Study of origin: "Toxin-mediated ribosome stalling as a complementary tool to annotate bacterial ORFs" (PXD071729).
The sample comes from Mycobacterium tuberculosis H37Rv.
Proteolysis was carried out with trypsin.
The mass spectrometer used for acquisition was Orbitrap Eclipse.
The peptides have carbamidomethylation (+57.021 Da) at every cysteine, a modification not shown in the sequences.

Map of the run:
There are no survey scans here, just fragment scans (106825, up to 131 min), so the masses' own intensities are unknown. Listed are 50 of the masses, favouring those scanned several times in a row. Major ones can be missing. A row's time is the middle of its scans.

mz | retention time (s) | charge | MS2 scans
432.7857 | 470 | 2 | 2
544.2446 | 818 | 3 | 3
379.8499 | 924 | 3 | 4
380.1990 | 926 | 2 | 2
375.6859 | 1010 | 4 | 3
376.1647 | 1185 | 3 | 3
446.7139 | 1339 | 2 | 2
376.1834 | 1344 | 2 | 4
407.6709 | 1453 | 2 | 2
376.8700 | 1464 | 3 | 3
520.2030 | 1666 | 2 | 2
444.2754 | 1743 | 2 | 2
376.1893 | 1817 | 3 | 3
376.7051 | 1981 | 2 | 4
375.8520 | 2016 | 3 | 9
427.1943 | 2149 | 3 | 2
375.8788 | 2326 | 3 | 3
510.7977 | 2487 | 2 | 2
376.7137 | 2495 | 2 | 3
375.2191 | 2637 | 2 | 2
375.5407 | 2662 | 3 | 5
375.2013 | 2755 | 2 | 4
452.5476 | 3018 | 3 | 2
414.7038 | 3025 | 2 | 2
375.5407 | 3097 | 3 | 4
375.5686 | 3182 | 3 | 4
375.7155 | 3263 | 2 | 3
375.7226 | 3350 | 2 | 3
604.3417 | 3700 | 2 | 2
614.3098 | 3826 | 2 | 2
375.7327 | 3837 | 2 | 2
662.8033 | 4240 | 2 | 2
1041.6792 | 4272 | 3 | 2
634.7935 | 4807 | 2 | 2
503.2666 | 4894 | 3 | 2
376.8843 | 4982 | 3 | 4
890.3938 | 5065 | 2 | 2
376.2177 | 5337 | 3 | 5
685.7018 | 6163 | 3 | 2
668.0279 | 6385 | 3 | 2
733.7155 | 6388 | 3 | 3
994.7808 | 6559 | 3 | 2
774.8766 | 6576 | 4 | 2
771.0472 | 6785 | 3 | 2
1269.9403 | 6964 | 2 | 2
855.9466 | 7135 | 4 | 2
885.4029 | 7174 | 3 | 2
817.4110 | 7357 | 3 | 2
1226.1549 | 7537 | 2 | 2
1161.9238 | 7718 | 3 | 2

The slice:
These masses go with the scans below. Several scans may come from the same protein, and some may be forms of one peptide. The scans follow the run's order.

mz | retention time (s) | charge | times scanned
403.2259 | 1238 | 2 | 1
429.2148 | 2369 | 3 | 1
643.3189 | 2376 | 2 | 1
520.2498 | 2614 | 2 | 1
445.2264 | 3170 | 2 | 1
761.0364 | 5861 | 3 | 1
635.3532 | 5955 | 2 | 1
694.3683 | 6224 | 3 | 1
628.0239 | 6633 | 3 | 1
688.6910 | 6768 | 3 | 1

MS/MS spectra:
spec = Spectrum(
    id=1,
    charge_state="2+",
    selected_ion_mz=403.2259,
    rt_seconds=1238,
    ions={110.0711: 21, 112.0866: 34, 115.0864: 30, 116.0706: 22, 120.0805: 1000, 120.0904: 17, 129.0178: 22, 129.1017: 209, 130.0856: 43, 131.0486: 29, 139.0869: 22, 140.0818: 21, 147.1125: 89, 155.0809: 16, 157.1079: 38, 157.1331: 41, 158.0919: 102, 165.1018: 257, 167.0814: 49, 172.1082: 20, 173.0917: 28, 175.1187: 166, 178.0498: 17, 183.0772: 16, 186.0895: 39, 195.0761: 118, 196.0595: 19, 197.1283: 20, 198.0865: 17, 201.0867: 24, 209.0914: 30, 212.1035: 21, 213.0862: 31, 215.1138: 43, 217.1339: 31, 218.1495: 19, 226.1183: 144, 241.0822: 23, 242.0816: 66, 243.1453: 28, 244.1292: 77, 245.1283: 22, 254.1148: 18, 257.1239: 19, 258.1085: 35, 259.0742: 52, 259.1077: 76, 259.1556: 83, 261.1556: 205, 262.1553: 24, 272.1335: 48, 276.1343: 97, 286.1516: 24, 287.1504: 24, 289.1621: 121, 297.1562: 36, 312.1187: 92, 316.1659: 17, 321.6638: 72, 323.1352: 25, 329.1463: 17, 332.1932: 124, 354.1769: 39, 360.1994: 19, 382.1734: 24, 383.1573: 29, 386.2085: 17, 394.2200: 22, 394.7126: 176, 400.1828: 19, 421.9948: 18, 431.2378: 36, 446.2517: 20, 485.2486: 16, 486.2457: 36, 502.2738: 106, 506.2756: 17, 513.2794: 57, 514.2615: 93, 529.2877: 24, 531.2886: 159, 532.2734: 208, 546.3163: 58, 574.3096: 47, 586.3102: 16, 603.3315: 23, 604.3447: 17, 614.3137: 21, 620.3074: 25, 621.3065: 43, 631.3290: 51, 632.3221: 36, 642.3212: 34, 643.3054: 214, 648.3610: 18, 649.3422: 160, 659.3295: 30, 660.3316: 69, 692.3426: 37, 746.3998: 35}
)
Marked peaks:
  175.1187 y1 +R
  360.1994 y4 +GAG
  431.2378 y5 +A
  502.2738 y6 +A
  649.3422 y7 +F
  446.2517 b4
  574.3096 b6 +GA
  631.3290 b7 +G
  316.1659 b7 2+
  157.1079 y1-H2O
  158.0919 y1-NH3
  215.1138 y2-NH3
  286.1516 y3-NH3
  485.2486 y6-NH3
  632.3221 y7-NH3
  287.1504 b2-NH3
  486.2457 b5-NH3
  546.3163 a6
  394.2200 precursor-H2O 2+
  394.7126 precursor-NH3 2+
  186.0895 GAG internal
  257.1239 AGAG internal
  112.0866 R-NH3 immonium
  120.0805 F immonium
Candidates, best first:
1. RFAAGAGR: 99%

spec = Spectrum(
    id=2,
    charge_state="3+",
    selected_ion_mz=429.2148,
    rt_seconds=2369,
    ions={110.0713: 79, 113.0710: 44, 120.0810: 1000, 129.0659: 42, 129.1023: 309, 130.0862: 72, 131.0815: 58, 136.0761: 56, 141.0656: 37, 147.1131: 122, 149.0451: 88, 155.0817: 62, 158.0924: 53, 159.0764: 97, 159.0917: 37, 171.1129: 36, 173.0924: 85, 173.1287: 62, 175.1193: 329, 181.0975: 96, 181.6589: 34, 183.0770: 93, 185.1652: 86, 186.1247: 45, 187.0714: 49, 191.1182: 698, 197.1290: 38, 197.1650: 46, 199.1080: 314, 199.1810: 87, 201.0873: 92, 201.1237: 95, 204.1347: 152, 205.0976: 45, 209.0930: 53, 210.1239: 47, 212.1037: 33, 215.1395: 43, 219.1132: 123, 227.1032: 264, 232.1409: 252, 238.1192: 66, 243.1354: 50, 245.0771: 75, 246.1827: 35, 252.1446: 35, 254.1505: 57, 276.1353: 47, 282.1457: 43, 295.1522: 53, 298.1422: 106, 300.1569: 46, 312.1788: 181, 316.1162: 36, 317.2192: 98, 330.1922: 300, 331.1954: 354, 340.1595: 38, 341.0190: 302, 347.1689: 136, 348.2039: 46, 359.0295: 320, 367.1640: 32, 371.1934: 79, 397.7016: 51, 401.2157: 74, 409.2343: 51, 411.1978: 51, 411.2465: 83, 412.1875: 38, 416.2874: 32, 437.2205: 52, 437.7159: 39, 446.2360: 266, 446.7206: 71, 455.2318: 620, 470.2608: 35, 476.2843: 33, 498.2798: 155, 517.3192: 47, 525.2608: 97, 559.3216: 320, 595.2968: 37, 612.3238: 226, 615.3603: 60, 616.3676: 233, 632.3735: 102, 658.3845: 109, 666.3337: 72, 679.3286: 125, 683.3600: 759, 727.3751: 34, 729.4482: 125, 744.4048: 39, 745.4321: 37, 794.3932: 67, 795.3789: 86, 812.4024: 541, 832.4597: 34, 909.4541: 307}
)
Marked peaks:
  175.1193 y1 +R
  312.1788 y2 +H
  411.2465 y3 +V
  498.2798 y4 +S
  612.3238 y5 +N
  683.3600 y6 +A
  812.4024 y7 +E
  909.4541 y8 +P
  455.2318 y8 2+
  219.1132 b2 +AF
  276.1353 b3 +G
  158.0924 y1-NH3
  295.1522 y2-NH3
  595.2968 y5-NH3
  666.3337 y6-NH3
  794.3932 y7-H2O
  795.3789 y7-NH3
  397.7016 y7-H2O 2+
  446.7206 y8-NH3 2+
  525.2608 y10-H2O 2+
  191.1182 a2
  131.0815 GT-CO internal
  141.0656 GT-H2O internal
  159.0764 GT internal
  171.1129 TP-CO internal
  181.0975 TP-H2O internal
  199.1080 TP internal
  205.0976 FG internal
  209.0930 PE-H2O internal
  227.1032 PE internal
  298.1422 PEA internal
  110.0713 H immonium
  120.0810 F immonium
Candidates, best first:
1. AFGTPEANSVHR: 99%
Looks chimeric with: EAVLVDGR (2+, m/z 429.74): b2 201.0873, y2 232.1409, b3 300.1569, y3 347.1689, y4 446.2360, y5 559.3216

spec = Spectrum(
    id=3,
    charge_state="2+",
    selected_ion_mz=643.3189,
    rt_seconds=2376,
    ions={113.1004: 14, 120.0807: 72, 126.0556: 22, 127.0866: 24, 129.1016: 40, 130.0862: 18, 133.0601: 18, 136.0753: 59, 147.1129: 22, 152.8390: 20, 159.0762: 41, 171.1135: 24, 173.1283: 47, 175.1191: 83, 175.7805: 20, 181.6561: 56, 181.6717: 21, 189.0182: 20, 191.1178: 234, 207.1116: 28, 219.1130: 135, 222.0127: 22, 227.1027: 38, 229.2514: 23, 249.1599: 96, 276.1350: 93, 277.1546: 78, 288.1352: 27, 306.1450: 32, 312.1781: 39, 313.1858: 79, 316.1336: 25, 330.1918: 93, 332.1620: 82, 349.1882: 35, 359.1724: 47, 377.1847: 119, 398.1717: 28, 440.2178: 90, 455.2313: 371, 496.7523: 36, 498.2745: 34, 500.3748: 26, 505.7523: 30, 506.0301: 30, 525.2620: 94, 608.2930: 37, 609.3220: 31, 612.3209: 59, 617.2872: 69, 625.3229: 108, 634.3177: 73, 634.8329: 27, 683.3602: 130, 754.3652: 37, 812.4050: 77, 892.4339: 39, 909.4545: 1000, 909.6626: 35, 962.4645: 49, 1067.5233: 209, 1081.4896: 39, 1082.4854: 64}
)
Same neutral mass as scan 2, in a different charge state and at about the same time. Shared peaks include that scan's y1, y2, y4, y5, y6, y7, y8 and y8 2+.
Marked peaks:
  175.1191 y1 +R
  312.1781 y2 +H
  498.2745 y4 +SV
  612.3209 y5 +N
  683.3602 y6 +A
  812.4050 y7 +E
  909.4545 y8 +P
  455.2313 y8 2+
  505.7523 y9 2+ +T
  1067.5233 y10 +G
  219.1130 b2 +AF
  276.1350 b3 +G
  377.1847 b4 +T
  892.4339 y8-NH3
  496.7523 y9-H2O 2+
  525.2620 y10-H2O 2+
  359.1724 b4-H2O
  191.1178 a2
  349.1882 a4
  634.3177 precursor-H2O 2+
  159.0762 GT internal
  227.1027 PE internal
  288.1352 FGT-H2O internal
  306.1450 FGT internal
  120.0807 F immonium
Candidates, best first:
1. AFGTPEANSVHR: 99%

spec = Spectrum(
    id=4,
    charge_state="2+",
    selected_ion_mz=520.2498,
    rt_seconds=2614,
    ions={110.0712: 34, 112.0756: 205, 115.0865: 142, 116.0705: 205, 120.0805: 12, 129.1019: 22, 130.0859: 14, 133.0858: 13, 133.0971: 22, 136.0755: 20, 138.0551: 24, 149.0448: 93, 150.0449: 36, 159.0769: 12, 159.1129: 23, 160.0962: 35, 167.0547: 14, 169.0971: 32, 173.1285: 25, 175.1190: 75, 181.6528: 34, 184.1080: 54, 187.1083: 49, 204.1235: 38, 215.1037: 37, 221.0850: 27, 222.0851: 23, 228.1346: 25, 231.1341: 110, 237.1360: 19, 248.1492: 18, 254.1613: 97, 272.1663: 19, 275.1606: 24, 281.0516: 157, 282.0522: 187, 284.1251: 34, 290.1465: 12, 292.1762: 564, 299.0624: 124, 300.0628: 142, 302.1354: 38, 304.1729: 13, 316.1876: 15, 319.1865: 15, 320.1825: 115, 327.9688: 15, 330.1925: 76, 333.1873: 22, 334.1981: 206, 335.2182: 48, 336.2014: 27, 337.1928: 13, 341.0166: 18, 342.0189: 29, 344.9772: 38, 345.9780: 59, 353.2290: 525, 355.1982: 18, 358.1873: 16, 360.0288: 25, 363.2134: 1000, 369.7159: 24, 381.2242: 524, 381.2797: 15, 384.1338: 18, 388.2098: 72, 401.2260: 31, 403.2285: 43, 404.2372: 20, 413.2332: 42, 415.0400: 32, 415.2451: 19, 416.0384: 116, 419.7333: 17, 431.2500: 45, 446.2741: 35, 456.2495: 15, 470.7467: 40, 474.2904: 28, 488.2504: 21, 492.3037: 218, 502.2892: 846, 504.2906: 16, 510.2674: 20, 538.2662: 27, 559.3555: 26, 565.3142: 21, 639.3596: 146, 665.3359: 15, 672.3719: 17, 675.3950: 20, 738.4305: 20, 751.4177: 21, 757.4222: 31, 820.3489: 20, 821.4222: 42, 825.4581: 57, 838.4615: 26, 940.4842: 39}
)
Marked peaks:
  175.1190 y1 +R
  333.1873 y3 +TG
  446.2741 y4 +L
  559.3555 y5 +I
  821.4222 y7 +DM(ox)
  757.4222 y7-CH4SO
  488.2504 precursor-CH4SO 2+
Candidates, best first:
1. AM(ox)DM(ox)ILTGR: 90%

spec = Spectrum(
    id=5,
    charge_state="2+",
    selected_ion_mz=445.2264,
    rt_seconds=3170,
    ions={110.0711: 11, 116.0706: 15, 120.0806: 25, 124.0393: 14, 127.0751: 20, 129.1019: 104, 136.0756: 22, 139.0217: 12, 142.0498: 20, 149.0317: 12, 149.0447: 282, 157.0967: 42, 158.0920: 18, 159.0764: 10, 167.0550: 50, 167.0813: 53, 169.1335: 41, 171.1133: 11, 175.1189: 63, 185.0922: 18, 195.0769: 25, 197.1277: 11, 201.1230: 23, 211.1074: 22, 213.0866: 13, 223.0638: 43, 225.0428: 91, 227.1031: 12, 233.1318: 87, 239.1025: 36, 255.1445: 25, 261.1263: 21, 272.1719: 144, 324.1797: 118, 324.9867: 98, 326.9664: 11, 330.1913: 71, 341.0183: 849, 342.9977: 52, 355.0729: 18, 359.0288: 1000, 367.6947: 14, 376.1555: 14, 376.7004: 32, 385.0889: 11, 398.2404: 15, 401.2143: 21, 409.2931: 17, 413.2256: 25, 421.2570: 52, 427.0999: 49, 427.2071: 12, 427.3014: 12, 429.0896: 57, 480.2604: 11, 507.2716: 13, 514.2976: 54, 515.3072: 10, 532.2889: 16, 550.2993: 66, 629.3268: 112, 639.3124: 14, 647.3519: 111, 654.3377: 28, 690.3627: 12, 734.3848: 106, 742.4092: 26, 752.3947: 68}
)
Marked peaks:
  175.1189 y1 +R
  272.1719 y2 +P
  401.2143 y3 +E
  514.2976 y4 +L
  629.3268 y5 +D
  742.4092 y6 +L
  261.1263 b2 +M(ox)L
  376.1555 b3 +D
  158.0920 y1-NH3
  255.1445 y2-NH3
  197.1277 b2-CH4SO
  233.1318 a2
  413.2256 precursor-CH4SO 2+
Candidates, best first:
1. M(ox)LDLEPR: 90%
Looks chimeric with: GVSPEFVR (2+, m/z 445.74): b2 157.0967, y3 421.2570, y4 550.2993, y5 647.3519, y6 734.3848

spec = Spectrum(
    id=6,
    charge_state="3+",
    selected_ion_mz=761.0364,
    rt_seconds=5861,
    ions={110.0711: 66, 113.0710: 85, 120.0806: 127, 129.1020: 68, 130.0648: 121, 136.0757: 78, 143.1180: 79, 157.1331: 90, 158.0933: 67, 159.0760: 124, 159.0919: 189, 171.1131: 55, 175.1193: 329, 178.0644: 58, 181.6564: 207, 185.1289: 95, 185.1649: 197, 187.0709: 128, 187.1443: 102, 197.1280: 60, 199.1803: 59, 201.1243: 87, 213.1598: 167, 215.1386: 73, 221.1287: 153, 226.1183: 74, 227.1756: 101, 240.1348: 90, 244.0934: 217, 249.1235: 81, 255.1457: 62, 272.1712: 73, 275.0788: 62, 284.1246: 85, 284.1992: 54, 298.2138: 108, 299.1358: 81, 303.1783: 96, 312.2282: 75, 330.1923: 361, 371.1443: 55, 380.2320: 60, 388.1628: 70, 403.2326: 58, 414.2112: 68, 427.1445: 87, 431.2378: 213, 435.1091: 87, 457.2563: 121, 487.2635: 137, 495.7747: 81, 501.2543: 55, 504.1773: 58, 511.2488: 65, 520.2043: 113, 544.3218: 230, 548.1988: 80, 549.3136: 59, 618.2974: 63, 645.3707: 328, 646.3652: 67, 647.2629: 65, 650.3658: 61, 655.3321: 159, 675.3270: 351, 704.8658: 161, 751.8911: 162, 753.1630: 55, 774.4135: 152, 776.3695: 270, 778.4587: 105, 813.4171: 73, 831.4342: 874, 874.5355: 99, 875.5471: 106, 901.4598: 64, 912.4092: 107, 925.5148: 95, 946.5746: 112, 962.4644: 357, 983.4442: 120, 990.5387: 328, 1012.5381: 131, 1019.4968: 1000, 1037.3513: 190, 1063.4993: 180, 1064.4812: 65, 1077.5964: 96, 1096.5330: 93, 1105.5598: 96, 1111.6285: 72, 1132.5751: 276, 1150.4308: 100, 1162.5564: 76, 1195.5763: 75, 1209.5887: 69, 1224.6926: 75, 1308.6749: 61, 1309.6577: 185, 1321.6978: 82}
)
Marked peaks:
  175.1193 y1 +R
  272.1712 y2 +P
  487.2635 y5 +GSA
  618.2974 y6 +M
  675.3270 y7 +G
  776.3695 y8 +T
  962.4644 y9 +W
  1063.4993 y10 +T
  1162.5564 y11 +V
  249.1235 b2 +TF
  158.0933 y1-NH3
  255.1457 y2-NH3
  221.1287 a2
  120.0806 F immonium
  159.0919 W immonium
Candidates, best first:
1. TFSPGEQVTTAVTWTGMGSAPR: 90%
Looks chimeric with: DAGMEVCCGGILGMGETLQQR (3+, m/z 761.34): b2 187.0709, b3 244.0934, y2 303.1783, y3 431.2378, b5 504.1773, y4 544.3218, y5 645.3707, y6 774.4135, y7 831.4342, y9 1019.4968, b10 1037.3513, y10 1132.5751, b11 1150.4308

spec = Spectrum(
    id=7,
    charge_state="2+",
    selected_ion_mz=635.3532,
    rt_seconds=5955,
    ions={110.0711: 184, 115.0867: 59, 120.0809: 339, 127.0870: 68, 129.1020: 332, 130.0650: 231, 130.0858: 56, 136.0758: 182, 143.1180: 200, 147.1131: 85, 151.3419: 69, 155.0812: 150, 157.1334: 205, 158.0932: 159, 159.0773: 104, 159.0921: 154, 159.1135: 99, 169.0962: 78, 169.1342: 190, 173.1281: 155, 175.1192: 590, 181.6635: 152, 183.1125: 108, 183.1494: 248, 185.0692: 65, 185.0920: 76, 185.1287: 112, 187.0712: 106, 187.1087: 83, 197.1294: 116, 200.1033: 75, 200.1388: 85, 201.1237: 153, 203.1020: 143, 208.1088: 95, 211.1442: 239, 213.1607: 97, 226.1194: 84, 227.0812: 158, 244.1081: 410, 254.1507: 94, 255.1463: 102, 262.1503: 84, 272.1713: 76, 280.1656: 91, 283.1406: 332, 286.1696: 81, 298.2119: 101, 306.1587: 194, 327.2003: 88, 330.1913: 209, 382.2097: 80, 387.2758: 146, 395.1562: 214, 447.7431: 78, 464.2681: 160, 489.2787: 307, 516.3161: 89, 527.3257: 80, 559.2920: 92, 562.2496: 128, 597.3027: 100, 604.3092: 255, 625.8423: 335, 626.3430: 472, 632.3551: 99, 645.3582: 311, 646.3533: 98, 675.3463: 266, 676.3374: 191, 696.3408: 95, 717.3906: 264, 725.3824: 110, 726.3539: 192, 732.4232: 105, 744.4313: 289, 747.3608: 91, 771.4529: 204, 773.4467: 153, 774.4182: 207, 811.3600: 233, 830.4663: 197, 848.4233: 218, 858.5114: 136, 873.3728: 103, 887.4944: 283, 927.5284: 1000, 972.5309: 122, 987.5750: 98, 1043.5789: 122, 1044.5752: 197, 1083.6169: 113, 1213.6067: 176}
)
Marked peaks:
  175.1192 y1 +R
  489.2787 y5
  604.3092 y6 +D
  717.3906 y7 +I
  830.4663 y8 +L
  927.5284 y9 +P
  464.2681 y9 2+
  1083.6169 y11 +GV
  244.1081 b2 +WG
  158.0932 y1-NH3
  626.3430 precursor-H2O 2+
  254.1507 GVP internal
  159.0921 W immonium
Candidates, best first:
1. WGVPLIDGGTVR: 99%

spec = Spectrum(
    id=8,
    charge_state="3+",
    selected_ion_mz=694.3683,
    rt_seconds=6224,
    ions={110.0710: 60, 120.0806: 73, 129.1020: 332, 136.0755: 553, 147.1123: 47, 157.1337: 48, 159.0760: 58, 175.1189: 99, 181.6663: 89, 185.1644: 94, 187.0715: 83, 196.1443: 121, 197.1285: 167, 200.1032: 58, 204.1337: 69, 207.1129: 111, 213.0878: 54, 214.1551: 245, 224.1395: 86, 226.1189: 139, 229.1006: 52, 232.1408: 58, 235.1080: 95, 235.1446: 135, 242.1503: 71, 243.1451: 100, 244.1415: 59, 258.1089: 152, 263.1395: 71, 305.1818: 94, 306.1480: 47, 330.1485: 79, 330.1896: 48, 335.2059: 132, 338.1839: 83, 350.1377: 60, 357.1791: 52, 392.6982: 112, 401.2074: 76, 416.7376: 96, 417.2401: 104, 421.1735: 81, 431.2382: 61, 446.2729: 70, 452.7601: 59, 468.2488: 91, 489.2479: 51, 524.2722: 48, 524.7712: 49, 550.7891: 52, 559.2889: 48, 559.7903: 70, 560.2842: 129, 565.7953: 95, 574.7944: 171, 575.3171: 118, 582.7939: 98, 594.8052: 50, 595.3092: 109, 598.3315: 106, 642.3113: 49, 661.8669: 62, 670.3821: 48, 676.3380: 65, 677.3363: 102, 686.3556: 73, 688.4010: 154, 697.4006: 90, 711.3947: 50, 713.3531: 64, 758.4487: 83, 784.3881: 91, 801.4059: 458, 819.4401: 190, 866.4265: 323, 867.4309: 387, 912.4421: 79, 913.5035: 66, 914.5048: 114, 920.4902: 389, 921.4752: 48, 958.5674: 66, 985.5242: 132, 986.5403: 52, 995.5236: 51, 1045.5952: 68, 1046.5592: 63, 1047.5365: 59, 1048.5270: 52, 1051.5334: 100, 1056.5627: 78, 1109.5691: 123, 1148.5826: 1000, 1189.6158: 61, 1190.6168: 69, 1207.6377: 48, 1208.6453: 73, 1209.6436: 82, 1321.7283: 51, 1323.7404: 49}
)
Marked peaks:
  175.1189 y1 +R
  801.4059 y6
  401.2074 y6 2+
  914.5048 y7 +L
  985.5242 y8 +A
  1056.5627 y9 +A
  200.1032 b2 +QA
  642.3113 b6
  713.3531 b7 +A
  784.3881 b8 +A
  912.4421 b9 +Q
  392.6982 y6-NH3 2+
  243.1451 a3
Candidates, best first:
1. QAAEELAAQLAALPQQCLR: 90%
Looks chimeric with: SRKPEVYADAAYVIVNKPATEYTGK (4+, m/z 693.37): y1 147.1123, y2 204.1337, b2 244.1415, y3 305.1818, y4 468.2488, b5 598.3315, b6 697.4006, y8 866.4265, y11 1207.6377

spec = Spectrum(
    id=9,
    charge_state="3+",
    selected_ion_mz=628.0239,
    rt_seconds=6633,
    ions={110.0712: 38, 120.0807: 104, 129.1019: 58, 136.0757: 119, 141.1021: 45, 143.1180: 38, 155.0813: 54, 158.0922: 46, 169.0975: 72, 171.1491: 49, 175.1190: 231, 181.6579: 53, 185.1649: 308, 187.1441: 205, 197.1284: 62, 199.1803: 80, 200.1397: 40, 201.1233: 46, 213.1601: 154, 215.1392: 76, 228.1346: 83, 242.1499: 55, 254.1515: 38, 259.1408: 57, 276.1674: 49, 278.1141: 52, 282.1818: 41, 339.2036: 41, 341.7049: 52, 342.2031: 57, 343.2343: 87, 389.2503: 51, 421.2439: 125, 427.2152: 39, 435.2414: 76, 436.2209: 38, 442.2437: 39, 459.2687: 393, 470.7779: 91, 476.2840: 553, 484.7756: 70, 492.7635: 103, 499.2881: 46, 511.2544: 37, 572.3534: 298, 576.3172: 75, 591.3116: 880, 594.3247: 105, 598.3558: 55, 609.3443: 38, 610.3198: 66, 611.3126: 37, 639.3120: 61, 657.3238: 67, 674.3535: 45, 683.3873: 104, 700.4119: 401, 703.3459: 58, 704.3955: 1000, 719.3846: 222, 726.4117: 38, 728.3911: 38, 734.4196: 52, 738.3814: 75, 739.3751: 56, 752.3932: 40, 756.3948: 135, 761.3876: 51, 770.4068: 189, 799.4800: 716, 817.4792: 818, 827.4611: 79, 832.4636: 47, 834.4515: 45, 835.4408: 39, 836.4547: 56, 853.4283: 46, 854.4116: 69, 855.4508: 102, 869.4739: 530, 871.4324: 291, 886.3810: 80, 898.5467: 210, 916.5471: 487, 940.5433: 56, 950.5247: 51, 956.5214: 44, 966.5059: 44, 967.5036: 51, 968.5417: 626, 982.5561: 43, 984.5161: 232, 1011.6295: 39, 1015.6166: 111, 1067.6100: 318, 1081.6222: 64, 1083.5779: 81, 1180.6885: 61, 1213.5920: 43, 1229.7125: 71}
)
Marked peaks:
  175.1190 y1 +R
  459.2687 y4 +GNL
  572.3534 y5 +L
  700.4119 y6 +Q
  799.4800 y7 +V
  898.5467 y8 +V
  1011.6295 y9 +L
  169.0975 b2 +PA
  282.1818 b3 +I
  339.2036 b4 +G
  594.3247 b7 +PGT
  871.4324 b9 +YN
  984.5161 b10 +L
  1083.5779 b11 +V
  158.0922 y1-NH3
  442.2437 y4-NH3
  683.3873 y6-NH3
  576.3172 b7-H2O
  739.3751 b8-H2O
  853.4283 b9-H2O
  854.4116 b9-NH3
  966.5059 b10-H2O
  141.1021 a2
  956.5214 a10
  242.1499 AIG internal
  136.0757 Y immonium
  967.5036 b10-H2O iso1
Candidates, best first:
1. PAIGPGTYNLVVQLGNLR: 99%

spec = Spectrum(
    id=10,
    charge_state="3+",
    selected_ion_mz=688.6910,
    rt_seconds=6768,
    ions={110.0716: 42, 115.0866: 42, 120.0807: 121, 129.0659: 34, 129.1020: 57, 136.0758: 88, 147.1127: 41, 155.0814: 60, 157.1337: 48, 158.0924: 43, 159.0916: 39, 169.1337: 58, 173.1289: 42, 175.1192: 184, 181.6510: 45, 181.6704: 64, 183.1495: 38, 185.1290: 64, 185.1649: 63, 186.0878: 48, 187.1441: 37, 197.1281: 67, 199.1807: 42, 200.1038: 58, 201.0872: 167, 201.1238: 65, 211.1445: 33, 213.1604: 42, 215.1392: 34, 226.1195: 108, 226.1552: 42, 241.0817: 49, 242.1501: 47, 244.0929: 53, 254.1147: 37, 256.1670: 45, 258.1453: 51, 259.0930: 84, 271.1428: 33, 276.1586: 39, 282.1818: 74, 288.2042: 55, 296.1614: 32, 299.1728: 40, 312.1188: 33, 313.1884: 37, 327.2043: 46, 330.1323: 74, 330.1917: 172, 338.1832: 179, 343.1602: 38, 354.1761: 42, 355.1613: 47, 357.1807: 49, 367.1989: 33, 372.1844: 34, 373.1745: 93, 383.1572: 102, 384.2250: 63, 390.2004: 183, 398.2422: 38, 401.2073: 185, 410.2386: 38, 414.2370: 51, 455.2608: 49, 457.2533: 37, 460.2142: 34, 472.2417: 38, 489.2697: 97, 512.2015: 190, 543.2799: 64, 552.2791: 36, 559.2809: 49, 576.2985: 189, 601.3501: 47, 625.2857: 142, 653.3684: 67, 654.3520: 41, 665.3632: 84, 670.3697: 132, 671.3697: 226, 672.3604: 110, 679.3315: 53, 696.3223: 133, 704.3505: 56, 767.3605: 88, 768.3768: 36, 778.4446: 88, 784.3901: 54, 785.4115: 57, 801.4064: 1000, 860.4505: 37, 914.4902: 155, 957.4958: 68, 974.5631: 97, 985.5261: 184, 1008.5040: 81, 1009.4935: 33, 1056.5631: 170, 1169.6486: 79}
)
Relative to scan 8, this peptide measures about 17.03 Da lighter. Shared peaks include that scan's y1, y6, y6 2+, y7, y8 and y9. Moved by the same mass: that scan's b6 to 625.2857, b7 to 696.3223, b8 to 767.3605.
Marked peaks:
  175.1192 y1 +R
  288.2042 y2 +L
  576.2985 y4 +QC
  704.3505 y5 +Q
  801.4064 y6 +P
  401.2073 y6 2+
  914.4902 y7 +L
  985.5261 y8 +A
  1056.5631 y9 +A
  1169.6486 y10 +L
  254.1147 b3 +(pyro)-QAA
  383.1572 b4 +E
  512.2015 b5 +E
  625.2857 b6 +L
  696.3223 b7 +A
  767.3605 b8 +A
  1008.5040 b10 +QL
  158.0924 y1-NH3
  155.0814 a2
  226.1195 a3
  355.1613 a4
  157.1337 LA-CO internal
  183.1495 LP-CO internal
  185.1290 LA internal
  200.1038 AQ internal
  201.0872 AE internal
  211.1445 LP internal
  241.0817 EE-H2O internal
  242.1501 QL internal
  256.1670 LAA internal
  259.0930 EE internal
  271.1428 AAQ internal
  282.1818 ALP internal
  312.1188 AEE-H2O internal
  313.1884 AQL internal
  330.1323 AEE internal
  354.1761 PQQ internal
  384.2250 LAAQ internal
  410.2386 ALPQ internal
Candidates, best first:
1. (pyro)-QAAEELAAQLAALPQQCLR: 99%
Looks chimeric with: IVNALSGFAESPVLIVDYR (3+, m/z 688.38): b2 213.1604, b3 327.2043, y2 338.1832, b4 398.2422, y4 552.2791, y5 665.3632, y6 778.4446

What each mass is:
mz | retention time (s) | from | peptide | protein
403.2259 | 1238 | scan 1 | RFAAGAGR | echA5
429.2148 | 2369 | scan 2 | AFGTPEANSVHR | echA5
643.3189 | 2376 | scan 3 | AFGTPEANSVHR | echA5
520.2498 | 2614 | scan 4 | AM(ox)DM(ox)ILTGR | echA5
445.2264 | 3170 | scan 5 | M(ox)LDLEPR | Probable conserved membrane protein (O53572)
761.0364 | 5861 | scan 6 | TFSPGEQVTTAVTWTGMGSAPR | Probable conserved membrane protein (O53572)
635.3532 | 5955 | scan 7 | WGVPLIDGGTVR | echA5
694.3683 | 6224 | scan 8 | QAAEELAAQLAALPQQCLR | echA5
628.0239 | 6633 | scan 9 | PAIGPGTYNLVVQLGNLR | Probable conserved membrane protein (O53572)
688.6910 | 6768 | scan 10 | (pyro)-QAAEELAAQLAALPQQCLR | echA5

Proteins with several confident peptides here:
- Scans 1, 2, 3, 4, 7, 8 and 10: 5 peptides of Probable enoyl-CoA hydratase EchA5 (Enoyl hydrase) (Unsaturated acyl-CoA hydratase) (Crotonase) (echA5, I6Y4E8). These scans cover residues 68-79, 133-144, 154-162, 186-204 and 242-249 of its 263 residues.
- Scans 5, 6 and 9: 3 peptides of Probable conserved membrane protein (Rv3587c, O53572). These scans cover residues 1-7, 184-205 and 211-228 of its 264 residues.